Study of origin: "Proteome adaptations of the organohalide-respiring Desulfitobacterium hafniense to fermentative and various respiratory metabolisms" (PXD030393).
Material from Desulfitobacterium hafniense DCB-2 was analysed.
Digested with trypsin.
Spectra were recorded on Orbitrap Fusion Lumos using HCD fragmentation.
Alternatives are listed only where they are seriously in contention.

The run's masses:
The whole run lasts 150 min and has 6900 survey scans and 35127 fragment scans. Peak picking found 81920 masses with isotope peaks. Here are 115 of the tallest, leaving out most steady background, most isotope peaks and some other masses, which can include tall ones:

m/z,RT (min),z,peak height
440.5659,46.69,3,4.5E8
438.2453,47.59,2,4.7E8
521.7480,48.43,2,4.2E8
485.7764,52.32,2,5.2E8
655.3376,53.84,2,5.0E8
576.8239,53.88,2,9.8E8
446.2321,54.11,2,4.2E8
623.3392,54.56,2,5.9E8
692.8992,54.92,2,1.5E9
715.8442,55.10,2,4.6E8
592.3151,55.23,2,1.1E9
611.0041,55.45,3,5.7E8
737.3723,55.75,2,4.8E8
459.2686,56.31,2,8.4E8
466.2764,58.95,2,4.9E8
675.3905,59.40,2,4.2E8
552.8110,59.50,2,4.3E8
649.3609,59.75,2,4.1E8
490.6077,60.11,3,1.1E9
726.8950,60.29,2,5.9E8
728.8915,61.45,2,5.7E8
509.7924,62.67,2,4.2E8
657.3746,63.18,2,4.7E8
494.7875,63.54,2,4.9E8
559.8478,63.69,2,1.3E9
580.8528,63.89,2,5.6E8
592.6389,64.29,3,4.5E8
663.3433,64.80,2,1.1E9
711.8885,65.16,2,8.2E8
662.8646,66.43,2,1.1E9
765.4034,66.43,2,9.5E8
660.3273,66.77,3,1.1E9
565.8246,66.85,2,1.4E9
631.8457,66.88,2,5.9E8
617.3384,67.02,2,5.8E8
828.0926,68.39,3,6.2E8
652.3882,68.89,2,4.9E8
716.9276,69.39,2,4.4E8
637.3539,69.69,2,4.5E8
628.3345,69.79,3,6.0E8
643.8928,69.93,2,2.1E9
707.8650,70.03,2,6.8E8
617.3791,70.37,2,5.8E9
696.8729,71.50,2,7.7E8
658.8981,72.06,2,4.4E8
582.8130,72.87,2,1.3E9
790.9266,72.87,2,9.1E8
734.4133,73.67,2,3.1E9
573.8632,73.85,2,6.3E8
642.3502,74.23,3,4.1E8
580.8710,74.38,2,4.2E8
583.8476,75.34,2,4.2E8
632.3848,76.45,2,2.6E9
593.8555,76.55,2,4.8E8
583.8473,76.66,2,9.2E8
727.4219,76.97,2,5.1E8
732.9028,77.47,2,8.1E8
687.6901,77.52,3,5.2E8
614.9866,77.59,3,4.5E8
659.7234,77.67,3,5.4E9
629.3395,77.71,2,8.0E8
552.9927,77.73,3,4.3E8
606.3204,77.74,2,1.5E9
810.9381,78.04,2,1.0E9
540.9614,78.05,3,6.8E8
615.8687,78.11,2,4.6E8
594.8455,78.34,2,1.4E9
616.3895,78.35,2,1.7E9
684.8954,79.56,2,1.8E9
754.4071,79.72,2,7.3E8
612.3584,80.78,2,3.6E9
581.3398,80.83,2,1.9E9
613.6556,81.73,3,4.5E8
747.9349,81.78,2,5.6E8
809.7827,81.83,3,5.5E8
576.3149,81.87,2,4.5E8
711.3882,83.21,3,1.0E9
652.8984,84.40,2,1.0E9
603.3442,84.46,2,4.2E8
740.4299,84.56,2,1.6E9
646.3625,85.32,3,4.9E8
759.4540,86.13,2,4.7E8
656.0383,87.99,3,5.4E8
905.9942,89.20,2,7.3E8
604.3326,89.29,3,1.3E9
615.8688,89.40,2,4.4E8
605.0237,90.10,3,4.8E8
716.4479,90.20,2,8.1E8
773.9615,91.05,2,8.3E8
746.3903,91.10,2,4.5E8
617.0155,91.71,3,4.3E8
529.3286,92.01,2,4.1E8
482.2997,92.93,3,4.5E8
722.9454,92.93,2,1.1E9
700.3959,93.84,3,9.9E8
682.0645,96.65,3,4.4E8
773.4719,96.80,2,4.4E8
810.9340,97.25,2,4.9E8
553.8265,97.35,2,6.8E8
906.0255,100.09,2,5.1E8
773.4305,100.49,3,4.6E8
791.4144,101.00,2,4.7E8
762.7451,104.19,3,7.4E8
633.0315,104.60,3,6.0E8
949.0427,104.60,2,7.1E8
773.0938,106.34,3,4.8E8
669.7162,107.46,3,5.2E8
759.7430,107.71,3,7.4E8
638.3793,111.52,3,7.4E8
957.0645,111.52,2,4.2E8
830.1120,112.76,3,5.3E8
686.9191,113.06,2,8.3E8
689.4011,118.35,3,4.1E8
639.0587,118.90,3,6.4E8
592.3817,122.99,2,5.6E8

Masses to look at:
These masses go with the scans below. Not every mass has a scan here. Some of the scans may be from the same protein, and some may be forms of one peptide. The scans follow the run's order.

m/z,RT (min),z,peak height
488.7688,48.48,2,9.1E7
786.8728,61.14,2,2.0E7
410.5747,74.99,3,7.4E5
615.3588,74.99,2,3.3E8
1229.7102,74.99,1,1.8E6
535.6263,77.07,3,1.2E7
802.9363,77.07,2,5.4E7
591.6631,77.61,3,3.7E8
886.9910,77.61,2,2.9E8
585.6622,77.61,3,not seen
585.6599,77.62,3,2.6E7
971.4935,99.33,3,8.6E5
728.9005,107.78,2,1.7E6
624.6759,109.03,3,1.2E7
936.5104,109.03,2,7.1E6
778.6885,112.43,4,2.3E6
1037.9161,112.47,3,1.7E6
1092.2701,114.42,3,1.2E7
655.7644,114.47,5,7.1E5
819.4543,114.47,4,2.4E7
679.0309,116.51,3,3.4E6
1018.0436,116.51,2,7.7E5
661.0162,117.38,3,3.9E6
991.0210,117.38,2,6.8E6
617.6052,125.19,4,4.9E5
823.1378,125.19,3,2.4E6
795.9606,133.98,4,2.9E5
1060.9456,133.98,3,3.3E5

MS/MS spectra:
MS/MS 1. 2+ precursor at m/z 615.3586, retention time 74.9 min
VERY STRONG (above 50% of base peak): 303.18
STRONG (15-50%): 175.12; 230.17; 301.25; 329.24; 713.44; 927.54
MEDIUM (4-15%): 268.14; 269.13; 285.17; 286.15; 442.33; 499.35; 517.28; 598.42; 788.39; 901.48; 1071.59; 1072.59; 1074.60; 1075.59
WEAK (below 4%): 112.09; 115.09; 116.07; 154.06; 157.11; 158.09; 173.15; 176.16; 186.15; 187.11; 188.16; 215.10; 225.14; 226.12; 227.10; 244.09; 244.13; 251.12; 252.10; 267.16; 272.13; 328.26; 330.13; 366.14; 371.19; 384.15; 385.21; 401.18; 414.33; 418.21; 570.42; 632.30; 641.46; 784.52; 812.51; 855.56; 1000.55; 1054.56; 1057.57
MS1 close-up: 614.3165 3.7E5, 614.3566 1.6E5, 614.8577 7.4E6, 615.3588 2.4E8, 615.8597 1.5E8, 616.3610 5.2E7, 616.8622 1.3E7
Explained peaks: imm. R-NH3 at 112.09, y1-H2O at 157.11, y1-NH3 at 158.09, y1 at 175.12, internal VD-CO at 187.11, internal VD at 215.10, tag ion at 230.17, internal DQ at 244.09, internal GVD at 272.13, y2-H2O at 285.17, y2-NH3 at 286.15, a1 at 301.25, y2 at 303.18, b1 at 329.24, internal DVD at 330.13, internal GVDV at 371.19, internal IGVD at 385.21, y3-NH3 at 401.18, a2 at 414.33, y3 at 418.21, b2 at 442.33, b3 at 499.35, y4 at 517.28, a4 at 570.42, b4 at 598.42, y5 at 632.30, b5 at 713.44, a6 at 784.52, y7 at 788.39, b6 at 812.51, y8 at 901.48, b7 at 927.54
Top hit: (+229.16)-VIGVDVDQR, 0.99
Source protein: Basic membrane lipoprotein (Dhaf_2259, B8FSS9)

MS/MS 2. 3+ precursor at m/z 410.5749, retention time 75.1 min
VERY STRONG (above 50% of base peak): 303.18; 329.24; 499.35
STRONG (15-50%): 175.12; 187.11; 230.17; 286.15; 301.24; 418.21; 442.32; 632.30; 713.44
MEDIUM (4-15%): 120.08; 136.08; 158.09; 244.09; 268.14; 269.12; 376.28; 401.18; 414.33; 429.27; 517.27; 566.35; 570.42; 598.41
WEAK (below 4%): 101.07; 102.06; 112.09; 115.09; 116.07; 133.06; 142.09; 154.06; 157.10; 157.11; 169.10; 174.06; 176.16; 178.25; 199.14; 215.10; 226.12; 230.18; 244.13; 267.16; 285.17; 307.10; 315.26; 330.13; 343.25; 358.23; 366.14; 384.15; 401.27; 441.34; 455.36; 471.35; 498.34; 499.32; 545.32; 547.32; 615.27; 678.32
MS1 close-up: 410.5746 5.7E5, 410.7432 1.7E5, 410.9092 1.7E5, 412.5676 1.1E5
The same neutral mass as scan 1, at another charge and at about the same time. The peaks in common include that scan's b3, b4, b5, y1, y2, y3, y4 and y5.
Explained peaks: imm. Q at 101.07, imm. R-NH3 at 112.09, internal GV at 157.10, y1-H2O at 157.11, y1-NH3 at 158.09, y1 at 175.12, internal VD-CO at 187.11, internal VD at 215.10, tag ion at 230.17, internal DQ at 244.09, y2-H2O at 285.17, y2-NH3 at 286.15, a1 at 301.24, y2 at 303.18, b1 at 329.24, internal DVD at 330.13, y3-NH3 at 401.18, a2 at 414.33, y3 at 418.21, b2 at 442.32, a3 at 471.35, b3 at 499.35, y4 at 517.27, a4 at 570.42, b4 at 598.41, y5-NH3 at 615.27, y5 at 632.30, b5 at 713.44
Top hit: (+229.16)-VIGVDVDQR, 0.99
Source protein: Basic membrane lipoprotein (Dhaf_2259, B8FSS9)

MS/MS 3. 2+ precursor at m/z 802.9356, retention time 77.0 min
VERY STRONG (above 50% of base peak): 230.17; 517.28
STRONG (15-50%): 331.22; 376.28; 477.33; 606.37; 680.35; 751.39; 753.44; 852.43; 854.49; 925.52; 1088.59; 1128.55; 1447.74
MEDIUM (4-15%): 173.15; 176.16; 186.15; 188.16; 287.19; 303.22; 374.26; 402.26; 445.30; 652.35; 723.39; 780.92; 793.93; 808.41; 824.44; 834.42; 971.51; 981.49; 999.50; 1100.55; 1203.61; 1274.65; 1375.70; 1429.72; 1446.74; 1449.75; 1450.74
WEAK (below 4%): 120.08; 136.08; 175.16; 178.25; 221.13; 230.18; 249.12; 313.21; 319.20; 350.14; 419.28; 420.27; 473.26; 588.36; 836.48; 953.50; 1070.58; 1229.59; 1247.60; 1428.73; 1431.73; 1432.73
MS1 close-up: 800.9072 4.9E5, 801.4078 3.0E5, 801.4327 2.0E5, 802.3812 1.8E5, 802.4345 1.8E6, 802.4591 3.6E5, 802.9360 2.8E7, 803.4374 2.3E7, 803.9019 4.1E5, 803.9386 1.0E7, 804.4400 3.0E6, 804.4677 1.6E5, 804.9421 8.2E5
Explained peaks: imm. F at 120.08, imm. Y at 136.08, internal TF-CO at 221.13, tag ion at 230.17, internal TF at 249.12, a1 at 303.22, b1 at 331.22, internal ADY at 350.14, a2 at 374.26, y1 at 376.28, b2 at 402.26, y2 at 477.33, b3 at 517.28, y3-H2O at 588.36, y3 at 606.37, a4 at 652.35, b4 at 680.35, a5 at 723.39, b5 at 751.39, y4 at 753.44, precursor-H2O 2+ at 793.93, a6 at 824.44, b6-H2O at 834.42, y5-H2O at 836.48, b6 at 852.43, y5 at 854.49, y6 at 925.52, a7 at 971.51, b7-H2O at 981.49, b7 at 999.50, y7-H2O at 1070.58, y7 at 1088.59, a8 at 1100.55, b8 at 1128.55, y8 at 1203.61, b9 at 1229.59, y9 at 1274.65
Top hit: (+229.16)-TADYATFETK(+229.16), 0.99
Source protein: Basic membrane lipoprotein (Dhaf_2259, B8FSS9)

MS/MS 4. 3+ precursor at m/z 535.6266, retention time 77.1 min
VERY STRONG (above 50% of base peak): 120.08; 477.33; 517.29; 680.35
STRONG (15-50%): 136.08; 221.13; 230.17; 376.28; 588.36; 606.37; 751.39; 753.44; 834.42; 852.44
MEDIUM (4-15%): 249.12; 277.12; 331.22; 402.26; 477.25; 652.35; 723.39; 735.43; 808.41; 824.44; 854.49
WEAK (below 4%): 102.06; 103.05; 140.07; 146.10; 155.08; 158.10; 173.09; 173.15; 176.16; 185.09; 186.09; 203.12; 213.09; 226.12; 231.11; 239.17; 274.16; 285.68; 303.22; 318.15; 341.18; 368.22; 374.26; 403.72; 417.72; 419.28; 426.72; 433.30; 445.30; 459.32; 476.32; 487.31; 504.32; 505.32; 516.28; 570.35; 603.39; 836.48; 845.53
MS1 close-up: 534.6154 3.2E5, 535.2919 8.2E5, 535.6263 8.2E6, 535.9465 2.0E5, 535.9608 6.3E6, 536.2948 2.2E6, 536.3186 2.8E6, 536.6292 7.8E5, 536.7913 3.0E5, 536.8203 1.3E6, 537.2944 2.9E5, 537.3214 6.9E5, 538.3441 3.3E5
The same neutral mass as scan 3, at another charge and at about the same time. Recurring here: scan 3's b4, b5, b6, y1, y2, y3, y4 and y5.
Explained peaks: imm. E at 102.06, imm. F at 120.08, imm. Y at 136.08, internal AT-H2O at 155.08, internal AT at 173.09, internal TF-CO at 221.13, tag ion at 230.17, internal TF-H2O at 231.11, y2 2+ at 239.17, internal TF at 249.12, internal FE at 277.12, a1 at 303.22, b1 at 331.22, y4-H2O 2+ at 368.22, a2 at 374.26, y1 at 376.28, b2 at 402.26, y2-H2O at 459.32, y2 at 477.33, b3 at 517.29, y3-H2O at 588.36, y3 at 606.37, a4 at 652.35, b4 at 680.35, a5 at 723.39, y4-H2O at 735.43, b5 at 751.39, y4 at 753.44, a6 at 824.44, b6-H2O at 834.42, y5-H2O at 836.48, b6 at 852.44, y5 at 854.49
Top hit: (+229.16)-TADYATFETK(+229.16), 0.99
Source protein: Basic membrane lipoprotein (Dhaf_2259, B8FSS9)

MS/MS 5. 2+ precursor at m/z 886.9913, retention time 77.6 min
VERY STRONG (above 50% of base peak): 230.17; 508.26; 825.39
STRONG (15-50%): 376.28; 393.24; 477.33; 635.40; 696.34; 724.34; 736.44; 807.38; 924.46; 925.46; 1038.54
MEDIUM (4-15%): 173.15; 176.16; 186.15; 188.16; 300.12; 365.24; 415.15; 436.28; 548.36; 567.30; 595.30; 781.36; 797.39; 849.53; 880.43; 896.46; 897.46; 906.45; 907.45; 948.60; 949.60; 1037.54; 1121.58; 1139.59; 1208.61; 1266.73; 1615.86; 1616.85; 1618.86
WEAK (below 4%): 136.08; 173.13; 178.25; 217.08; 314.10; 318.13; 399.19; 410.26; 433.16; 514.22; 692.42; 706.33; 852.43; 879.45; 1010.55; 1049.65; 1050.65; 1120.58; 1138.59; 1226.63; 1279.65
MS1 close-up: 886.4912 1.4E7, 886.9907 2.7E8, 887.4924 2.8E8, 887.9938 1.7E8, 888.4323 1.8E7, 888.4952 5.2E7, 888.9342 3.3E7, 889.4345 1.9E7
Explained peaks: imm. Y at 136.08, internal SE at 217.08, tag ion at 230.17, internal SET-H2O at 300.12, internal SET at 318.13, a1 at 365.24, y1 at 376.28, b1 at 393.24, internal DSET at 433.16, y2 at 477.33, b2 at 508.26, y3 at 548.36, a3 at 567.30, b3 at 595.30, y4 at 635.40, a4 at 696.34, b4-H2O at 706.33, b4 at 724.34, y5 at 736.44, a5 at 797.39, b5-H2O at 807.38, b5 at 825.39, y6 at 849.53, a6 at 896.46, a6 13C at 897.46, b6-H2O at 906.45, b6-H2O 13C at 907.45, b6 at 924.46, b6 13C at 925.46, y7 at 948.60, y7 13C at 949.60, b7 at 1037.54, y8 at 1049.65, y8 13C at 1050.65, b8-H2O at 1120.58, b8 at 1138.59
Top hit: (+229.16)-YDSETVITSATK(+229.16), 0.99
Source protein: Basic membrane lipoprotein (Dhaf_2259, B8FSS9)

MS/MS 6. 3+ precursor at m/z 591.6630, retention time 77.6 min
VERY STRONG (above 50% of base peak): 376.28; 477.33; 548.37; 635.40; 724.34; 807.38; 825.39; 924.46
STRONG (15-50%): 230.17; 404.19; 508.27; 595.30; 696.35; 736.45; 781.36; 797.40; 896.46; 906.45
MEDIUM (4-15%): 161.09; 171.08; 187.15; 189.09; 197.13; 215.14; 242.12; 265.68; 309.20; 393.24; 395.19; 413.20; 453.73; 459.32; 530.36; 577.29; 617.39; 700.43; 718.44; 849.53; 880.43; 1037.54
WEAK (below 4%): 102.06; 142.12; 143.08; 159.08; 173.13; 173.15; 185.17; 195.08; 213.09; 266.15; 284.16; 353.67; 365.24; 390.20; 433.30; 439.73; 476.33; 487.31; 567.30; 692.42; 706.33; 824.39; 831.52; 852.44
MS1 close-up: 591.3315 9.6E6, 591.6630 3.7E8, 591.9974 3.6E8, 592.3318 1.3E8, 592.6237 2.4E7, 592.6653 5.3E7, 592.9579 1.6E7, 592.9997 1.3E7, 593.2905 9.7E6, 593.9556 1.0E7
Same neutral mass as scan 5, in a different charge state and at about the same time. The peaks in common include that scan's b6, b7, y1, y2, y3, y4, y5 and y6.
Explained peaks: imm. E at 102.06, internal SA at 159.08, internal TS-CO at 161.09, internal TS-H2O at 171.08, internal IT-CO at 187.15, internal TS at 189.09, internal IT-H2O at 197.13, internal IT at 215.14, tag ion at 230.17, y3-H2O 2+ at 265.68, y4-H2O 2+ at 309.20, a1 at 365.24, y1 at 376.28, b1 at 393.24, y2-H2O at 459.32, y2 at 477.33, b2 at 508.27, y3-H2O at 530.36, y3 at 548.37, a3 at 567.30, b3-H2O at 577.29, b3 at 595.30, y4-H2O at 617.39, y4 at 635.40, a4 at 696.35, b4-H2O at 706.33, y5-H2O at 718.44, b4 at 724.34, y5 at 736.45, a5 at 797.40, b5-H2O at 807.38, b5 at 825.39, y6-H2O at 831.52, y6 at 849.53, a6 at 896.46, b6-H2O at 906.45, b6 at 924.46, b7 at 1037.54
Top hit: (+229.16)-YDSETVITSATK(+229.16), 0.99
Source protein: Basic membrane lipoprotein (Dhaf_2259, B8FSS9)

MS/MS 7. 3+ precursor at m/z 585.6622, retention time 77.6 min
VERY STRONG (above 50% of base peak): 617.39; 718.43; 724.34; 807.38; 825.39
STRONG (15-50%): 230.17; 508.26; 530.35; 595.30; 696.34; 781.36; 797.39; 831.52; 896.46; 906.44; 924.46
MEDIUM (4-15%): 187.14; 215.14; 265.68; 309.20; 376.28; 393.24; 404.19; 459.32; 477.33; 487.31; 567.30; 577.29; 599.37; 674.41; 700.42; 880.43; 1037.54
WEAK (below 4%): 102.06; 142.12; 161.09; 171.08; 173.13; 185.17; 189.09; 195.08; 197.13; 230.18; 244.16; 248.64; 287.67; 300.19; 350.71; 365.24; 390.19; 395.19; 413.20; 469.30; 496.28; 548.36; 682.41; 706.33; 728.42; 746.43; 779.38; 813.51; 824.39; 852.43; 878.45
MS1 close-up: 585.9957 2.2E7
Explained peaks: -
Top hit: unknown

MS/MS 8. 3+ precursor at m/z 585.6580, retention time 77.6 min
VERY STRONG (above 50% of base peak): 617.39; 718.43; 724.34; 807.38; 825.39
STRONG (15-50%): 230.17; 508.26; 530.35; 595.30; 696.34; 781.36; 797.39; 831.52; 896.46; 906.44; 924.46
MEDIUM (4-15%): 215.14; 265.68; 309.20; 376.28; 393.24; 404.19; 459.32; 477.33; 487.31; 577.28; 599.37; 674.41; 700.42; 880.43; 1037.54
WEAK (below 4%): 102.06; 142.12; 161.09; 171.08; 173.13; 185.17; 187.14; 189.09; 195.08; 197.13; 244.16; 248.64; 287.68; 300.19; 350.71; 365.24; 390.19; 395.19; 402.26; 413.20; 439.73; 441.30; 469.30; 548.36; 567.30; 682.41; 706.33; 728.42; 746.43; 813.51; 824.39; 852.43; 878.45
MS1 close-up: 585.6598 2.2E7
Explained peaks: -
Top hit: no confident match

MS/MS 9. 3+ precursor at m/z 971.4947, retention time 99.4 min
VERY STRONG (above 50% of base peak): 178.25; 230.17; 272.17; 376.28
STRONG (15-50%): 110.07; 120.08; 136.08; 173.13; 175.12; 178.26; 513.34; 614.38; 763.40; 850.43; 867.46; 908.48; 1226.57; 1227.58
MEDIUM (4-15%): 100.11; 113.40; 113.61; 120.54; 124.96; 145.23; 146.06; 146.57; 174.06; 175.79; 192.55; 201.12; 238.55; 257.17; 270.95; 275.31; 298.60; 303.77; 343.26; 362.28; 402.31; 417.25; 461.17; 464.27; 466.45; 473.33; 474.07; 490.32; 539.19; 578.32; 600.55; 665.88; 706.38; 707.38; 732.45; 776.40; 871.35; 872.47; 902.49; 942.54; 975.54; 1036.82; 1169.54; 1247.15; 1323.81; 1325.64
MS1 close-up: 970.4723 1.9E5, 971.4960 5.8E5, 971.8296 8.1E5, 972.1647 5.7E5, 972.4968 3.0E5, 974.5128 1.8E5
Explained peaks: imm. H at 110.07, imm. F at 120.08, tag ion at 230.17, y2 2+ at 257.17, y1 at 376.28, b2 at 464.27, y2 at 513.34, b3 at 578.32, y3 at 614.38, b4 at 706.38, b5 at 763.40, b6 at 850.43, y14 2+ at 872.47, b8 at 1169.54, b9 at 1226.57, b9 13C at 1227.58, b10 at 1325.64
Top hit: (+229.16)-SFNQGSW(+3.99)EGVVEFAEANNVTHK(+229.16), 0.90
Source protein: Basic membrane lipoprotein (Dhaf_2259, B8FSS9)

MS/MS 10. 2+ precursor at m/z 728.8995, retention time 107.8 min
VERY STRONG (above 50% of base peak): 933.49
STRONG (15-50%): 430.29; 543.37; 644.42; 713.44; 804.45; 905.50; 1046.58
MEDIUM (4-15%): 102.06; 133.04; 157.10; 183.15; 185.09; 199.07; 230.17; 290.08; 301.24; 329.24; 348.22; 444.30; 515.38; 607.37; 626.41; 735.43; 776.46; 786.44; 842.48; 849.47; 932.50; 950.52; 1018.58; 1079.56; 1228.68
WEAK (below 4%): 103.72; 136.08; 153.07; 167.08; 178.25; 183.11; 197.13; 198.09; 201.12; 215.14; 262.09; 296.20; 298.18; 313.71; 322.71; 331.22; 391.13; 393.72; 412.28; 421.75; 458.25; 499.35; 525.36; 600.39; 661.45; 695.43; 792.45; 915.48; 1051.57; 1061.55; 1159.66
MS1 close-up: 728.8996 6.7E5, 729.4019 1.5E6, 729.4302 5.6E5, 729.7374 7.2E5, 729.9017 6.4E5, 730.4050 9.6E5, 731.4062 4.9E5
Explained peaks: imm. E at 102.06, imm. Y at 136.08, tag ion at 230.17, b1 at 331.22, b2 at 444.30, b3 at 607.37, b4 at 735.43, b5 at 792.45, b6 at 849.47, b7-H2O at 932.50, b7-NH3 at 933.49, b7 at 950.52, a8 at 1051.57, b8-H2O at 1061.55, b8 at 1079.56
Top hit: (+229.16)-TIYQGGTEVIF, 0.99
Source protein: Basic membrane lipoprotein (Dhaf_2259, B8FSS9)

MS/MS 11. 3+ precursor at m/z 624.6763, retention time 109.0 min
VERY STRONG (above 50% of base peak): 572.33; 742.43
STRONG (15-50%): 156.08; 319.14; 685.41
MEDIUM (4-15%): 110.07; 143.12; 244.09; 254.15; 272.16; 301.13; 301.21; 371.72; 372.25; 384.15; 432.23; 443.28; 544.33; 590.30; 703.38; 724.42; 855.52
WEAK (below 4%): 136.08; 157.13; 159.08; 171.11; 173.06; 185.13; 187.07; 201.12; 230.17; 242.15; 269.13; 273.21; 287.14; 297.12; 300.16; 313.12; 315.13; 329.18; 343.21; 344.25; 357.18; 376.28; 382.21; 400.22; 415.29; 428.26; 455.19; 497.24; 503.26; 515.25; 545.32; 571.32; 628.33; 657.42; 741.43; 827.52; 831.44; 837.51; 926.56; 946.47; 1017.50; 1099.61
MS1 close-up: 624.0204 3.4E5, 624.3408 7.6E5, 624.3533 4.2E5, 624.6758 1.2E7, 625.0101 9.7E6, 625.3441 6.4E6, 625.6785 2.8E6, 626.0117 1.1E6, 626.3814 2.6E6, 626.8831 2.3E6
Explained peaks: imm. H at 110.07, imm. Y at 136.08, internal LG-CO at 143.12, y1 at 156.08, internal LA-CO at 157.13, internal SA at 159.08, internal LG at 171.11, internal DG at 173.06, internal LA at 185.13, internal AD at 187.07, internal IS at 201.12, tag ion at 230.17, internal GLA at 242.15, internal ADG at 244.09, internal AIS-H2O at 254.15, internal AIS at 272.16, a1 at 273.21, internal ELG at 300.16, y2-H2O at 301.13, b1 at 301.21, internal ADGA at 315.13, y2 at 319.14, internal GAIS at 329.18, a2 at 344.25, internal GLAD at 357.18, b2 at 372.25, a3 at 415.29, y3 at 432.23, b3 at 443.28, y4 at 503.26, a4 at 544.33, b4 at 572.33, y5 at 590.30, a5 at 657.42, b5 at 685.41, y6 at 703.38, b6-H2O at 724.42, b6 at 742.43, a7 at 827.52, y8 at 831.44, b7-H2O at 837.51, b7 at 855.52, b8 at 926.56, y9 at 946.47, y10 at 1017.50
Top hit: (+229.16)-AAAELGLADGAISAIYH, 0.99
Source protein: Basic membrane lipoprotein (Dhaf_2259, B8FSS9)

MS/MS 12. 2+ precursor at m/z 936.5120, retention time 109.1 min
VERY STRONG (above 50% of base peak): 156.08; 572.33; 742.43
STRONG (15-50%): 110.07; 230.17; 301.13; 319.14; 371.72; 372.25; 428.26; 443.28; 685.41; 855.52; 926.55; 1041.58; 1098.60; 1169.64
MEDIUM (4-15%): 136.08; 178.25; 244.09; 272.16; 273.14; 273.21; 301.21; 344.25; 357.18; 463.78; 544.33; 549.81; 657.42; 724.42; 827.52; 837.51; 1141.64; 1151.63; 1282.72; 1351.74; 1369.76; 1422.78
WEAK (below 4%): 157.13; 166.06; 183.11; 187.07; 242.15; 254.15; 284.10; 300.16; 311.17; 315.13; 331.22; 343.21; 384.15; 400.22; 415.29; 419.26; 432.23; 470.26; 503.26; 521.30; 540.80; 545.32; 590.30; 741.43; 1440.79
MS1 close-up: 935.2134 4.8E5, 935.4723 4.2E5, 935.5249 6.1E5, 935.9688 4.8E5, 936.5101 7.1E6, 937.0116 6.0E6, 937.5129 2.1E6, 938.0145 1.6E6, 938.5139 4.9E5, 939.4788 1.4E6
The same neutral mass as scan 11, in a different charge state and at about the same time. The peaks in common include that scan's b6, b7, b8, y1, y2, y3, y4 and y5.
Explained peaks: imm. H at 110.07, imm. Y at 136.08, y1 at 156.08, internal AD at 187.07, tag ion at 230.17, internal GLA at 242.15, internal ADG at 244.09, internal AIS-H2O at 254.15, internal AIS at 272.16, a1 at 273.21, internal ELG at 300.16, y2-H2O at 301.13, b1 at 301.21, internal ADGA at 315.13, y2 at 319.14, a2 at 344.25, internal GLAD at 357.18, b2 at 372.25, a3 at 415.29, y3 at 432.23, b3 at 443.28, y4 at 503.26, a4 at 544.33, b4 at 572.33, y5 at 590.30, a5 at 657.42, b5 at 685.41, b6-H2O at 724.42, b6 at 742.43, a7 at 827.52, b7-H2O at 837.51, b7 at 855.52, b8 at 926.55, b9 at 1041.58, b10 at 1098.60, a11 at 1141.64, b11-H2O at 1151.63, b11 at 1169.64, b12 at 1282.72, b13-H2O at 1351.74, b13 at 1369.76, b14-H2O at 1422.78, b14 at 1440.79
Top hit: (+229.16)-AAAELGLADGAISAIYH, 0.99
Source protein: Basic membrane lipoprotein (Dhaf_2259, B8FSS9)

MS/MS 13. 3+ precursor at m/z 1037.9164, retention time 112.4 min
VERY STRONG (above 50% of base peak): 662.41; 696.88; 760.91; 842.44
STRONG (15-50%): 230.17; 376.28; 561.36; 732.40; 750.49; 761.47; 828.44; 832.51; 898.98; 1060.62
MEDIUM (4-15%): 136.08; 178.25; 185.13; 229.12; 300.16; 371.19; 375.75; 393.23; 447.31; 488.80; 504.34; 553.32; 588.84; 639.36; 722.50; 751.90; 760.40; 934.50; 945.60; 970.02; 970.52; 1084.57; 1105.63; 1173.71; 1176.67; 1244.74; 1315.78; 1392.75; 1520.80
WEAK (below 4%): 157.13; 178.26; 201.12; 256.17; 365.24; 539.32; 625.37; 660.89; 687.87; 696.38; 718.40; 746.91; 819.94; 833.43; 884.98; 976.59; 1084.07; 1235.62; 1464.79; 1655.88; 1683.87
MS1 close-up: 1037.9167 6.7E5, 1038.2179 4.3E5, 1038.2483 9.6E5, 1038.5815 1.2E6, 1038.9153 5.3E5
Explained peaks: imm. Y at 136.08, internal LA-CO at 157.13, internal LA at 185.13, internal VT at 201.12, internal ID at 229.12, tag ion at 230.17, internal LAA at 256.17, internal AID at 300.16, a1 at 365.24, internal AAID at 371.19, b2 2+ at 375.75, y1 at 376.28, b1 at 393.23, y2 at 447.31, b4 2+ at 488.80, y3 at 504.34, b5 2+ at 553.32, y4 at 561.36, b6 2+ at 588.84, b7 2+ at 639.36, y5 at 662.41, b8-H2O 2+ at 687.87, b8 2+ at 696.88, a2 at 722.50, b9 2+ at 732.40, b2 at 750.49, b10-H2O 2+ at 751.90, b10 2+ at 760.91, y6 at 761.47, y7 at 832.51, b11-H2O 2+ at 833.43, b11 2+ at 842.44, b12 2+ at 898.98, b13 2+ at 934.50, y8 at 945.60, b14 2+ at 970.02, b14 2+ 13C at 970.52, b4 at 976.59, y9 at 1060.62, b16 2+ at 1084.07, b16 2+ 13C at 1084.57, b5 at 1105.63, y10 at 1173.71, b6 at 1176.67, y11 at 1244.74, y12 at 1315.78, b8 at 1392.75, b10 at 1520.80, a11 at 1655.88, b11 at 1683.87
Top hit: (+229.16)-YK(+229.16)PEEATDAGYLAAIDLAVTGGAK(+229.16), 0.99
Source protein: Basic membrane lipoprotein (Dhaf_2259, B8FSS9)

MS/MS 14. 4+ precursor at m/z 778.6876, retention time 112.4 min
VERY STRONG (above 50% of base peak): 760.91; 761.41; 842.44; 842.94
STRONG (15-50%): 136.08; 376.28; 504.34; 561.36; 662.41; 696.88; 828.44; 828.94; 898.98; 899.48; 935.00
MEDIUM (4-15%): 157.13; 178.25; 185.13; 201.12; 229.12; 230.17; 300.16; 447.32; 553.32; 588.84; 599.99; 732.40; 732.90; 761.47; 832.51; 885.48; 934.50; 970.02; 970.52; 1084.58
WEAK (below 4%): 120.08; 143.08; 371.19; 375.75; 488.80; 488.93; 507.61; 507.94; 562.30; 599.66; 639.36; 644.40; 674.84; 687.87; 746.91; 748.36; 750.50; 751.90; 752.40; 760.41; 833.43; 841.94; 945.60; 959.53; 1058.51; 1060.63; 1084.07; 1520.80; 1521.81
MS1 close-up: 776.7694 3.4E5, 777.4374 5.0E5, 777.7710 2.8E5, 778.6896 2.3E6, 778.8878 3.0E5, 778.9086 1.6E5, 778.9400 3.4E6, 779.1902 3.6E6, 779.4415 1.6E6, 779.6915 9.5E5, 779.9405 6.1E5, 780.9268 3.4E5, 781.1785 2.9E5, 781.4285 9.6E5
Same neutral mass as scan 13, at another charge and at about the same time. Recurring here: that scan's y2, y3, y4, y5, y6, y7, y8 and y9.
Explained peaks: imm. Y at 136.08, internal AA at 143.08, internal LA-CO at 157.13, internal LA at 185.13, internal VT at 201.12, internal ID at 229.12, tag ion at 230.17, internal AID at 300.16, internal AAID at 371.19, b2 2+ at 375.75, y1 at 376.28, y2 at 447.32, b4 2+ at 488.80, y3 at 504.34, b5 2+ at 553.32, y4 at 561.36, b6 2+ at 588.84, b7 2+ at 639.36, y5-H2O at 644.40, y5 at 662.41, b8-H2O 2+ at 687.87, b8 2+ at 696.88, b9 2+ at 732.40, b9 2+ 13C at 732.90, b2 at 750.50, b10-H2O 2+ at 751.90, b10-H2O 2+ 13C at 752.40, b10 2+ at 760.91, b10 2+ 13C at 761.41, y6 at 761.47, y7 at 832.51, b11-H2O 2+ at 833.43, b11 2+ at 842.44, b11 2+ 13C at 842.94, b12 2+ at 898.98, b12 2+ 13C at 899.48, b13 2+ at 934.50, b13 2+ 13C at 935.00, y8 at 945.60, y18-H2O 2+ at 959.53, b14 2+ at 970.02, b14 2+ 13C at 970.52, y9 at 1060.63, b16 2+ at 1084.07, b10 at 1520.80, b10 13C at 1521.81
Top hit: (+229.16)-YK(+229.16)PEEATDAGYLAAIDLAVTGGAK(+229.16), 0.99
Source protein: Basic membrane lipoprotein (Dhaf_2259, B8FSS9)

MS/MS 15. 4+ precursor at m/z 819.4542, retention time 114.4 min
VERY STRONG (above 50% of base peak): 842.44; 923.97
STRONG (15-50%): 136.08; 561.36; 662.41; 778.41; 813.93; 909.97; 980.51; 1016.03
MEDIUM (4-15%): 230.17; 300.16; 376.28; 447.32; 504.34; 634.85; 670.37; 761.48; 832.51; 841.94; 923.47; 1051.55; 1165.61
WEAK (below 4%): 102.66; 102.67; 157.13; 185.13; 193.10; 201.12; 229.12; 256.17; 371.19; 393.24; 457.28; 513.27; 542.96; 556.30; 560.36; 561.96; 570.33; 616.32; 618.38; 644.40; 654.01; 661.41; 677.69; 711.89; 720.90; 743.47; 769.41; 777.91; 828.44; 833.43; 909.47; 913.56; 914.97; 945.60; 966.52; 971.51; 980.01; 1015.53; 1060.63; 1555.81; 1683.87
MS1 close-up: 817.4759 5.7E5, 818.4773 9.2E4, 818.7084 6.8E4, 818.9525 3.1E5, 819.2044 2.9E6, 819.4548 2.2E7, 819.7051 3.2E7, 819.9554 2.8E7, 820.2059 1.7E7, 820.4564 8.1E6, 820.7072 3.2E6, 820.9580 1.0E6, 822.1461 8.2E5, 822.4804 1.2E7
Against scan 13, the neutral mass is about 163.06 Da heavier. The peaks in common include that scan's y2, y3, y4, y5, y6, y7, y8 and y9. Shifted by that mass, divided by the ion's charge: scan 13's b2 to 913.56 (b3 here), b2 2+ to 457.28 (b3 2+ here), b4 2+ to 570.33 (b5 2+ here), b5 2+ to 634.85 (b6 2+ here), b6 2+ to 670.37 (b7 2+ here).
Explained peaks: imm. Y at 136.08, internal LA-CO at 157.13, internal LA at 185.13, internal VT at 201.12, internal ID at 229.12, tag ion at 230.17, internal LAA at 256.17, internal AID at 300.16, internal AAID at 371.19, y1 at 376.28, b1 at 393.24, y2 at 447.32, b3 2+ at 457.28, y3 at 504.34, b2 at 556.30, y4 at 561.36, b5 2+ at 570.33, internal YK(+229.16)P at 618.38, b6 2+ at 634.85, y5-H2O at 644.40, y5 at 662.41, b7 2+ at 670.37, b8-H2O 2+ at 711.89, b8 2+ at 720.90, y6-H2O at 743.47, y6 at 761.48, b9-H2O 2+ at 769.41, b9 2+ at 778.41, b10 2+ at 813.93, y7 at 832.51, b11-H2O 2+ at 833.43, b11 2+ at 842.44, b3 at 913.56, b12-H2O 2+ at 914.97, b12 2+ at 923.97, y8 at 945.60, b13-H2O 2+ at 971.51, b13 2+ at 980.51, b14 2+ at 1016.03, b15 2+ at 1051.55, y9 at 1060.63, b17 2+ at 1165.61, b9 at 1555.81, b11 at 1683.87
Top hit: (+229.16)-YYK(+229.16)PEEATDAGYLAAIDLAVTGGAK(+229.16), 0.99
Source protein: Basic membrane lipoprotein (Dhaf_2259, B8FSS9)

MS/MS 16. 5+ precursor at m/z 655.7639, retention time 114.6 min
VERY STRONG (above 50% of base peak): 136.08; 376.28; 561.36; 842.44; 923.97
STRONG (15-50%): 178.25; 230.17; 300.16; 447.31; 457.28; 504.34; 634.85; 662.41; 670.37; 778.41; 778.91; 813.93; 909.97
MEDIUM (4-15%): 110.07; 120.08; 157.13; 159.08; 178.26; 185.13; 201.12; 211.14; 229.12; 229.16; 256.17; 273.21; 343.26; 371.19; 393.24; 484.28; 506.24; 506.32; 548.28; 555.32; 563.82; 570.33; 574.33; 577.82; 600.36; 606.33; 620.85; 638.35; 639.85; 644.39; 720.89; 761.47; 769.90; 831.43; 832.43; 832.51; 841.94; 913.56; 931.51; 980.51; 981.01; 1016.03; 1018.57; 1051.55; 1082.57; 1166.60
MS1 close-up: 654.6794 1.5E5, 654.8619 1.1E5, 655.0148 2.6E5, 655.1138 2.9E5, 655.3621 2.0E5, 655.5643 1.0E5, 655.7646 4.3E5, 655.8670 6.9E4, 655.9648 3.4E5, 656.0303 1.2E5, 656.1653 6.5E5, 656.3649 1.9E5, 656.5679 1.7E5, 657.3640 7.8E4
Same neutral mass as scan 15, at another charge and at about the same time. The peaks in common include scan 15's b15 2+, y1, y2, y3, y4, y5, y6 and y7.
Explained peaks: imm. Y at 136.08, internal LA-CO at 157.13, internal TG at 159.08, internal LA at 185.13, internal VT at 201.12, internal ID at 229.12, tag ion at 230.17, internal LAA at 256.17, internal AID at 300.16, internal AAID at 371.19, y1 at 376.28, b1 at 393.24, y2 at 447.31, b3 2+ at 457.28, y3 at 504.34, y4 at 561.36, b5 2+ at 570.33, b6 2+ at 634.85, y5-H2O at 644.39, y5 at 662.41, b7 2+ at 670.37, b8 2+ at 720.89, y6 at 761.47, b9 2+ at 778.41, b9 2+ 13C at 778.91, b10 2+ at 813.93, y7 at 832.51, b11 2+ at 842.44, b3 at 913.56, b12 2+ at 923.97, b13 2+ at 980.51, b13 2+ 13C at 981.01, b14 2+ at 1016.03, b15 2+ at 1051.55
Top hit: (+229.16)-YYK(+229.16)PEEATDAGYLAAIDLAVTGGAK(+229.16), 0.99
Source protein: Basic membrane lipoprotein (Dhaf_2259, B8FSS9)

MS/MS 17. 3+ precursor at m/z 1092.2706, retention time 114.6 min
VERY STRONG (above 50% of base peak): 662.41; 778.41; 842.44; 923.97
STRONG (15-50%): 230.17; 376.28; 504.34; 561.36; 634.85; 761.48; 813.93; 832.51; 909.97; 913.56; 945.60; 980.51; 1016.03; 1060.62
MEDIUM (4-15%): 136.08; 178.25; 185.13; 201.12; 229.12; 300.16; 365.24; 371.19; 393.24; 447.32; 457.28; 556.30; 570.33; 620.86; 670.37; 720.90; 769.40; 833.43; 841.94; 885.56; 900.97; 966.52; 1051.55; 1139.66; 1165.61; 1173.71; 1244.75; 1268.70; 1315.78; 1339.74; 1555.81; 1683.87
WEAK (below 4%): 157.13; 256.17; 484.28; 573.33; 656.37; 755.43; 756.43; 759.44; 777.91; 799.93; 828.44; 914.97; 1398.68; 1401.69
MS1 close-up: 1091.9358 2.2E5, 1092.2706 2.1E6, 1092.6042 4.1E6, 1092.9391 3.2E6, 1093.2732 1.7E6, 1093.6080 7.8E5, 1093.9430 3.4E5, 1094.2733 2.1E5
The same neutral mass as scan 15, in a different charge state and at about the same time. Recurring here: scan 15's y2, y3, y4, y5, y6, y7, y8 and y9.
Explained peaks: imm. Y at 136.08, internal LA-CO at 157.13, internal LA at 185.13, internal VT at 201.12, internal ID at 229.12, tag ion at 230.17, internal LAA at 256.17, internal AID at 300.16, a1 at 365.24, internal AAID at 371.19, y1 at 376.28, b1 at 393.24, y2 at 447.32, b3 2+ at 457.28, y3 at 504.34, b2 at 556.30, y4 at 561.36, b5 2+ at 570.33, b6 2+ at 634.85, y5 at 662.41, b7 2+ at 670.37, b8 2+ at 720.90, y6 at 761.48, b9-H2O 2+ at 769.40, b9 2+ at 778.41, b10 2+ at 813.93, y7 at 832.51, b11-H2O 2+ at 833.43, b11 2+ at 842.44, a3 at 885.56, b3 at 913.56, b12-H2O 2+ at 914.97, b12 2+ at 923.97, y8 at 945.60, b13 2+ at 980.51, b14 2+ at 1016.03, b15 2+ at 1051.55, y9 at 1060.62, b5 at 1139.66, b17 2+ at 1165.61, y10 at 1173.71, y11 at 1244.75, b6 at 1268.70, y12 at 1315.78, b7 at 1339.74, b9 at 1555.81, b11 at 1683.87
Top hit: (+229.16)-YYK(+229.16)PEEATDAGYLAAIDLAVTGGAK(+229.16), 0.99
Source protein: Basic membrane lipoprotein (Dhaf_2259, B8FSS9)

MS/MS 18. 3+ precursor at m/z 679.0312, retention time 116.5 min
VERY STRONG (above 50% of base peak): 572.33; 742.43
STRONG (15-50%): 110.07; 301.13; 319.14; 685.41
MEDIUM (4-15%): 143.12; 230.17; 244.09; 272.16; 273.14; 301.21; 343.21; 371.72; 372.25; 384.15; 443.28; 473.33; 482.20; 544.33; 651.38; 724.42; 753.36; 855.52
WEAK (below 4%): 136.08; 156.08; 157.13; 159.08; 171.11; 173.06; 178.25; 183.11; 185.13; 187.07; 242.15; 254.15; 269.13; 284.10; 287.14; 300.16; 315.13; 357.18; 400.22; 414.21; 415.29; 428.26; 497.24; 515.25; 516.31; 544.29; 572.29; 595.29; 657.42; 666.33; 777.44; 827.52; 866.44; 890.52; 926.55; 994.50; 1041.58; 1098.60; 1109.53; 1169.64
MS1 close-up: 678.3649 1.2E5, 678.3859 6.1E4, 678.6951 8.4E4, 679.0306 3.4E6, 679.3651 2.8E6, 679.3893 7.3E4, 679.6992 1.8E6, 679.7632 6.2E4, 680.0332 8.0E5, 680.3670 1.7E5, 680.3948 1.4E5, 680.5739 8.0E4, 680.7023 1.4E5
Relative to scan 12, the neutral mass is about 163.06 Da heavier. Recurring here: that scan's b4, b5, b6, b7, b8, b9, b10 and b11. Shifted by that mass: scan 12's y1 to 319.14 (y2 here), y2 to 482.20 (y3 here), y3 to 595.29 (y4 here), y4 to 666.33 (y5 here), y5 to 753.36 (y6 here).
Explained peaks: imm. H at 110.07, imm. Y at 136.08, internal LG-CO at 143.12, internal LA-CO at 157.13, internal SA at 159.08, internal LG at 171.11, internal DG at 173.06, internal LA at 185.13, internal AD at 187.07, tag ion at 230.17, internal GLA at 242.15, internal ADG at 244.09, internal AIS-H2O at 254.15, internal AIS at 272.16, internal ELG at 300.16, y2-H2O at 301.13, b1 at 301.21, internal ADGA at 315.13, y2 at 319.14, internal GLAD at 357.18, b2 at 372.25, internal IYH at 414.21, a3 at 415.29, b3 at 443.28, y3 at 482.20, a4 at 544.33, b4 at 572.33, y4 at 595.29, a5 at 657.42, y5 at 666.33, b5 at 685.41, b6-H2O at 724.42, b6 at 742.43, y6 at 753.36, a7 at 827.52, b7 at 855.52, y7 at 866.44, b8 at 926.55, y9 at 994.50, b9 at 1041.58, b10 at 1098.60, y10 at 1109.53, b11 at 1169.64
Top hit: (+229.16)-AAAELGLADGAISAIYHY, 0.99
Source protein: Basic membrane lipoprotein (Dhaf_2259, B8FSS9)

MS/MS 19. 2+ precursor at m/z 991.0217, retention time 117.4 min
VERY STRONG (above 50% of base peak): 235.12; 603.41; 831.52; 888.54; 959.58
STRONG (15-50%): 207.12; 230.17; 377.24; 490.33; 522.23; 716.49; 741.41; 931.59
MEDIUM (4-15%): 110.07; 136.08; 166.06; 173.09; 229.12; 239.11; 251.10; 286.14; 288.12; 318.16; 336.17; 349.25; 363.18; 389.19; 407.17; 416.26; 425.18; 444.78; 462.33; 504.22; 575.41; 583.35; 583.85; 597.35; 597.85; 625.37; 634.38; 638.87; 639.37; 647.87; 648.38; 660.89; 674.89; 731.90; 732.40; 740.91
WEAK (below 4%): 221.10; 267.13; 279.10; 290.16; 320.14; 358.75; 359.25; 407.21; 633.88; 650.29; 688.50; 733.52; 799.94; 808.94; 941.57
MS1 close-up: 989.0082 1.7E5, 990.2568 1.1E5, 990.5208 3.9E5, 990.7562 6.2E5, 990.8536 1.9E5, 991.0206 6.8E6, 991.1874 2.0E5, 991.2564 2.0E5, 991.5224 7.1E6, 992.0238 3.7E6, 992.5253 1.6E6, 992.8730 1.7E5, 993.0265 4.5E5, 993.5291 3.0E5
Explained peaks: imm. H at 110.07, imm. Y at 136.08, internal TA at 173.09, internal PH-CO at 207.12, internal HT-H2O at 221.10, internal LD at 229.12, tag ion at 230.17, internal PH at 235.12, internal HT at 239.11, internal DY-CO at 251.10, y2 at 267.13, internal DY at 279.10, internal LDG at 286.14, internal TAD at 288.12, internal PHT-H2O at 318.16, internal PHT at 336.17, a1 at 349.25, internal GAPH at 363.18, b1 at 377.24, internal APHT at 407.21, internal HTAD at 425.18, a2 at 462.33, b2 at 490.33, internal PHTAD at 522.23, a3 at 575.41, b9 2+ at 597.35, b3 at 603.41, b10-H2O 2+ at 638.87, b10 2+ at 647.87, a4 at 688.50, b4 at 716.49, b12-H2O 2+ at 731.90, b12 2+ at 740.91, b5 at 831.52, b6 at 888.54, a7 at 931.59, b7-H2O at 941.57, b7 at 959.58
Top hit: (+229.16)-FILLDGAPHTADYATF, 0.99
Source protein: Basic membrane lipoprotein (Dhaf_2259, B8FSS9)

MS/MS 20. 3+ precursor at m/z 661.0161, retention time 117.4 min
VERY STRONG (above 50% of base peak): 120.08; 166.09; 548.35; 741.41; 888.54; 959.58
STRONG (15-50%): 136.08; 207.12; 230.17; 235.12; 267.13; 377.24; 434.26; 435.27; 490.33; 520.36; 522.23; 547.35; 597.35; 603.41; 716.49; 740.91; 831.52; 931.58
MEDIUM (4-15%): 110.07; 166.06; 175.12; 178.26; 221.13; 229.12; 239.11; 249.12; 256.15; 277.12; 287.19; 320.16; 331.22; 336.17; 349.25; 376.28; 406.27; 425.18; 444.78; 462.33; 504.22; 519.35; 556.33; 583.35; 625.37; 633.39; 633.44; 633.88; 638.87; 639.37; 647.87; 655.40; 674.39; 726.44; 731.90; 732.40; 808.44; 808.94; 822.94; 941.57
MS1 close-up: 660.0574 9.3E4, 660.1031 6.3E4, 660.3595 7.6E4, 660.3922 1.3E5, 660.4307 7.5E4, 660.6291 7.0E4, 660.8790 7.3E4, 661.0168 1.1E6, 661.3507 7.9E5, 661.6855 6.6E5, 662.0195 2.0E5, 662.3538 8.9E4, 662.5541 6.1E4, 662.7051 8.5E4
The same neutral mass as scan 19, at another charge and at about the same time. The peaks in common include that scan's b4, b5, b6, b7, b9 2+, b10 2+, b12 2+ and y2.
Explained peaks: imm. H at 110.07, imm. F at 120.08, imm. Y at 136.08, y1 at 166.09, internal PH-CO at 207.12, internal LD at 229.12, tag ion at 230.17, internal PH at 235.12, internal HT at 239.11, y2-H2O at 249.12, y2 at 267.13, y3-H2O at 320.16, internal PHT at 336.17, a1 at 349.25, b1 at 377.24, internal HTAD at 425.18, a2 at 462.33, b2 at 490.33, internal PHTAD at 522.23, b9 2+ at 597.35, b3 at 603.41, b10-H2O 2+ at 638.87, b10-H2O 2+ 13C at 639.37, b10 2+ at 647.87, b11-H2O 2+ at 674.39, b4 at 716.49, b12-H2O 2+ at 731.90, b12-H2O 2+ 13C at 732.40, b12 2+ at 740.91, b12 2+ 13C at 741.41, b5 at 831.52, b6 at 888.54, a7 at 931.58, b7-H2O at 941.57, b7 at 959.58
Top hit: (+229.16)-FILLDGAPHTADYATF, 0.99
Source protein: Basic membrane lipoprotein (Dhaf_2259, B8FSS9)

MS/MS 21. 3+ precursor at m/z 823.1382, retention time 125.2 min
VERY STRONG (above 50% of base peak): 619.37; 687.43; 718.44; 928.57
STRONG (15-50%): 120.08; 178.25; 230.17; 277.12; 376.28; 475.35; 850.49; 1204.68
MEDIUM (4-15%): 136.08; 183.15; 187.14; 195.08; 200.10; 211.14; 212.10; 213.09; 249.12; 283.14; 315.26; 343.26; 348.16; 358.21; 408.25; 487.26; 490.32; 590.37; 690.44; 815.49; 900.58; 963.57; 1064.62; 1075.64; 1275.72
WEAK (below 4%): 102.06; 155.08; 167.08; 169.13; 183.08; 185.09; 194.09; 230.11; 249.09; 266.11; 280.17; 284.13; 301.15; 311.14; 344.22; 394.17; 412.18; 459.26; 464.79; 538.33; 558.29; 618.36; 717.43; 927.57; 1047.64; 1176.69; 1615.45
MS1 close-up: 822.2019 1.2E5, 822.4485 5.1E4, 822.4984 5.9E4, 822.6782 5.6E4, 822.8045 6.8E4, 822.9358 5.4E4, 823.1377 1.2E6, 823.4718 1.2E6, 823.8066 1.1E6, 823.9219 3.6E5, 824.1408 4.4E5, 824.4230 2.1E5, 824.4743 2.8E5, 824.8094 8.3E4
Explained peaks: imm. E at 102.06, imm. F at 120.08, imm. Y at 136.08, internal PI-CO at 183.15, internal PD-CO at 185.09, internal AQ at 200.10, internal PI at 211.14, internal QT-H2O at 212.10, internal PD at 213.09, internal QT at 230.11, tag ion at 230.17, internal FE-CO at 249.12, internal FE at 277.12, internal AQT-H2O at 283.14, internal AQT at 301.15, a1 at 315.26, b1 at 343.26, y4 2+ at 344.22, internal FEA at 348.16, internal PIF at 358.21, y1 at 376.28, y2 at 475.35, internal PIFE at 487.26, b2 at 490.32, internal PIFEA at 558.29, y3 at 590.37, b3 at 619.37, y4 at 687.43, a4 at 690.44, b4 at 718.44, b5 at 815.49, y5 at 850.49, a6 at 900.58, b6 at 928.57, y6 at 963.57, a7 at 1047.64, y7 at 1064.62, b7 at 1075.64, a8 at 1176.69, b8 at 1204.68, b9 at 1275.72
Top hit: (+229.16)-LFEVPIFEAQTIYPDVK(+229.16), 0.99
Source protein: Basic membrane lipoprotein (Dhaf_2259, B8FSS9)

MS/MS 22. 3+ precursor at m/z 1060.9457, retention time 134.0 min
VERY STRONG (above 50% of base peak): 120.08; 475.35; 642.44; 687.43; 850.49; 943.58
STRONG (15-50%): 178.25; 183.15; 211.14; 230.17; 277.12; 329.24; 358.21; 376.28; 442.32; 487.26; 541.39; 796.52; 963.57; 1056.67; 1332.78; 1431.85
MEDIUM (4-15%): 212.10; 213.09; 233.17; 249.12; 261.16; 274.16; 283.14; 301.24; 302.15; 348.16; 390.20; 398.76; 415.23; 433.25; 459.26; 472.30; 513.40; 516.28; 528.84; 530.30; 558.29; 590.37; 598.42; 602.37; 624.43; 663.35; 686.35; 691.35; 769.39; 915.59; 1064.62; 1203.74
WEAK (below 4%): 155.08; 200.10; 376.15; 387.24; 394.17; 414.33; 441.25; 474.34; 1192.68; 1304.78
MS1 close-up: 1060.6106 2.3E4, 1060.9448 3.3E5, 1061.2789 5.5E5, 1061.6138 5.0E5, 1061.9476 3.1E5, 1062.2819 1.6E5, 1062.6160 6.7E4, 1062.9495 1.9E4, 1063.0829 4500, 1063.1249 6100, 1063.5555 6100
Compared with scan 21, the neutral mass is about 713.42 Da heavier. Shared peaks include scan 21's y1, y2, y3, y4, y5, y6 and y7. Moved by the same mass: scan 21's b1 to 1056.67 (b8 here), b2 to 1203.74 (b9 here), b3 to 1332.78 (b10 here), b4 to 1431.85 (b11 here).
Explained peaks: imm. F at 120.08, internal PG at 155.08, internal PI-CO at 183.15, internal AQ at 200.10, internal PI at 211.14, internal PD at 213.09, tag ion at 230.17, internal FL-CO at 233.17, internal FE-CO at 249.12, internal FL at 261.16, internal FE at 277.12, a1 at 301.24, internal PGF at 302.15, b1 at 329.24, internal FEA at 348.16, internal PIF at 358.21, internal YPD at 376.15, y1 at 376.28, internal LFE at 390.20, a2 at 414.33, internal PGFL at 415.23, b2 at 442.32, y2 at 475.35, internal PIFE at 487.26, a3 at 513.40, b3 at 541.39, internal PIFEA at 558.29, y3 at 590.37, b4-H2O at 624.43, b4 at 642.44, internal PIFEAQ at 686.35, y4 at 687.43, internal PGFLFE at 691.35, b6 at 796.52, y5 at 850.49, a7 at 915.59, b7 at 943.58, y6 at 963.57, b8 at 1056.67, y7 at 1064.62, y8 at 1192.68, b9 at 1203.74, a10 at 1304.78, b10 at 1332.78, b11 at 1431.85
Top hit: (+229.16)-VIVTPGFLFEVPIFEAQTIYPDVK(+229.16), 0.99
Source protein: Basic membrane lipoprotein (Dhaf_2259, B8FSS9)

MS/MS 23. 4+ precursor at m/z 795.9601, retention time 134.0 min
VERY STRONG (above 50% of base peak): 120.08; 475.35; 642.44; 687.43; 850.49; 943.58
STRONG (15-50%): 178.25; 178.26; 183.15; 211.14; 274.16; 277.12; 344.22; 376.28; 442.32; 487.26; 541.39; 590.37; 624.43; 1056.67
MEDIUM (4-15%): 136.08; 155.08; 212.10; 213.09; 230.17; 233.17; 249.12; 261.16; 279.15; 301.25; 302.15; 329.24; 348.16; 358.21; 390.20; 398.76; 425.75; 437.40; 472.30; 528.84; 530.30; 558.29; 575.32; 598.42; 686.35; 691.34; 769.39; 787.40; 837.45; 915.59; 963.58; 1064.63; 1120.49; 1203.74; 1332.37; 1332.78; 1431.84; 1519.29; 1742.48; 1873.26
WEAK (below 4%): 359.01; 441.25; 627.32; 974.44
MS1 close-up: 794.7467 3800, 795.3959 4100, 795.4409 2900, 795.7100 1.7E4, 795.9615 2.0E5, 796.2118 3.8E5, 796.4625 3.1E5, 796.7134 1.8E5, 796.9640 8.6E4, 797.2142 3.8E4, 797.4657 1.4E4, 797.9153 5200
The same neutral mass as scan 22, in a different charge state and at about the same time. Shared peaks include that scan's b11, y1, y2, y3, y4, y5, y6 and y7.
Explained peaks: imm. F at 120.08, imm. Y at 136.08, internal PG at 155.08, internal PI-CO at 183.15, internal PI at 211.14, internal PD at 213.09, tag ion at 230.17, internal FL-CO at 233.17, internal FE-CO at 249.12, internal FL at 261.16, internal FE at 277.12, a1 at 301.25, internal PGF at 302.15, b1 at 329.24, y4 2+ at 344.22, internal FEA at 348.16, internal PIF at 358.21, y1 at 376.28, internal LFE at 390.20, y5 2+ at 425.75, b2 at 442.32, y2 at 475.35, internal PIFE at 487.26, b3 at 541.39, internal PIFEA at 558.29, y3 at 590.37, b4-H2O at 624.43, b4 at 642.44, internal PIFEAQ at 686.35, y4 at 687.43, internal PGFLFE at 691.34, y5 at 850.49, a7 at 915.59, b7 at 943.58, y6 at 963.58, b8 at 1056.67, y7 at 1064.63, b9 at 1203.74, b10 at 1332.78, b11 at 1431.84
Top hit: (+229.16)-VIVTPGFLFEVPIFEAQTIYPDVK(+229.16), 0.99
Source protein: Basic membrane lipoprotein (Dhaf_2259, B8FSS9)

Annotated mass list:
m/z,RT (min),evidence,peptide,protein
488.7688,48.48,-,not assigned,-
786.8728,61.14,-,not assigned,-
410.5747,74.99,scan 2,(+229.16)-VIGVDVDQR,Basic membrane lipoprotein (B8FSS9)
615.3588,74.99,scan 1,(+229.16)-VIGVDVDQR,Basic membrane lipoprotein (B8FSS9)
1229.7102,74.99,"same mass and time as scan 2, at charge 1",(+229.16)-VIGVDVDQR,Basic membrane lipoprotein (B8FSS9)
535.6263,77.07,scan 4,(+229.16)-TADYATFETK(+229.16),Basic membrane lipoprotein (B8FSS9)
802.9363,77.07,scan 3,(+229.16)-TADYATFETK(+229.16),Basic membrane lipoprotein (B8FSS9)
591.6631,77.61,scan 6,(+229.16)-YDSETVITSATK(+229.16),Basic membrane lipoprotein (B8FSS9)
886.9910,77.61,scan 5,(+229.16)-YDSETVITSATK(+229.16),Basic membrane lipoprotein (B8FSS9)
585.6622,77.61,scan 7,not assigned,-
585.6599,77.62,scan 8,not assigned,-
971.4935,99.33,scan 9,(+229.16)-SFNQGSW(+3.99)EGVVEFAEANNVTHK(+229.16),Basic membrane lipoprotein (B8FSS9)
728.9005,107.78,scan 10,(+229.16)-TIYQGGTEVIF,Basic membrane lipoprotein (B8FSS9)
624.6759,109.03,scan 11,(+229.16)-AAAELGLADGAISAIYH,Basic membrane lipoprotein (B8FSS9)
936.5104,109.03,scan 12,(+229.16)-AAAELGLADGAISAIYH,Basic membrane lipoprotein (B8FSS9)
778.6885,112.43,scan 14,(+229.16)-YK(+229.16)PEEATDAGYLAAIDLAVTGGAK(+229.16),Basic membrane lipoprotein (B8FSS9)
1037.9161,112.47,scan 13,(+229.16)-YK(+229.16)PEEATDAGYLAAIDLAVTGGAK(+229.16),Basic membrane lipoprotein (B8FSS9)
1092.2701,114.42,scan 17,(+229.16)-YYK(+229.16)PEEATDAGYLAAIDLAVTGGAK(+229.16),Basic membrane lipoprotein (B8FSS9)
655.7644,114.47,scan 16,(+229.16)-YYK(+229.16)PEEATDAGYLAAIDLAVTGGAK(+229.16),Basic membrane lipoprotein (B8FSS9)
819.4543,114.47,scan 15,(+229.16)-YYK(+229.16)PEEATDAGYLAAIDLAVTGGAK(+229.16),Basic membrane lipoprotein (B8FSS9)
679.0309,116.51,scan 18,(+229.16)-AAAELGLADGAISAIYHY,Basic membrane lipoprotein (B8FSS9)
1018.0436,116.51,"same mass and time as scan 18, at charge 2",(+229.16)-AAAELGLADGAISAIYHY,Basic membrane lipoprotein (B8FSS9)
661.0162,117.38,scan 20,(+229.16)-FILLDGAPHTADYATF,Basic membrane lipoprotein (B8FSS9)
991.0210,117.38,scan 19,(+229.16)-FILLDGAPHTADYATF,Basic membrane lipoprotein (B8FSS9)
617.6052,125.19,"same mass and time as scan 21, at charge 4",(+229.16)-LFEVPIFEAQTIYPDVK(+229.16),Basic membrane lipoprotein (B8FSS9)
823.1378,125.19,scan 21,(+229.16)-LFEVPIFEAQTIYPDVK(+229.16),Basic membrane lipoprotein (B8FSS9)
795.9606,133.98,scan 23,(+229.16)-VIVTPGFLFEVPIFEAQTIYPDVK(+229.16),Basic membrane lipoprotein (B8FSS9)
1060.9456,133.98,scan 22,(+229.16)-VIVTPGFLFEVPIFEAQTIYPDVK(+229.16),Basic membrane lipoprotein (B8FSS9)

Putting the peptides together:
- Scans 1, 2, 3, 4, 5, 6, 9, 10, 11, 12, 13, 14, 15, 16, 17, 18, 19, 20, 21, 22 and 23: 12 peptides of Basic membrane lipoprotein (Dhaf_2259, B8FSS9). These scans cover residues 59-148, 202-219, 235-245 and 266-286 of its 394 residues.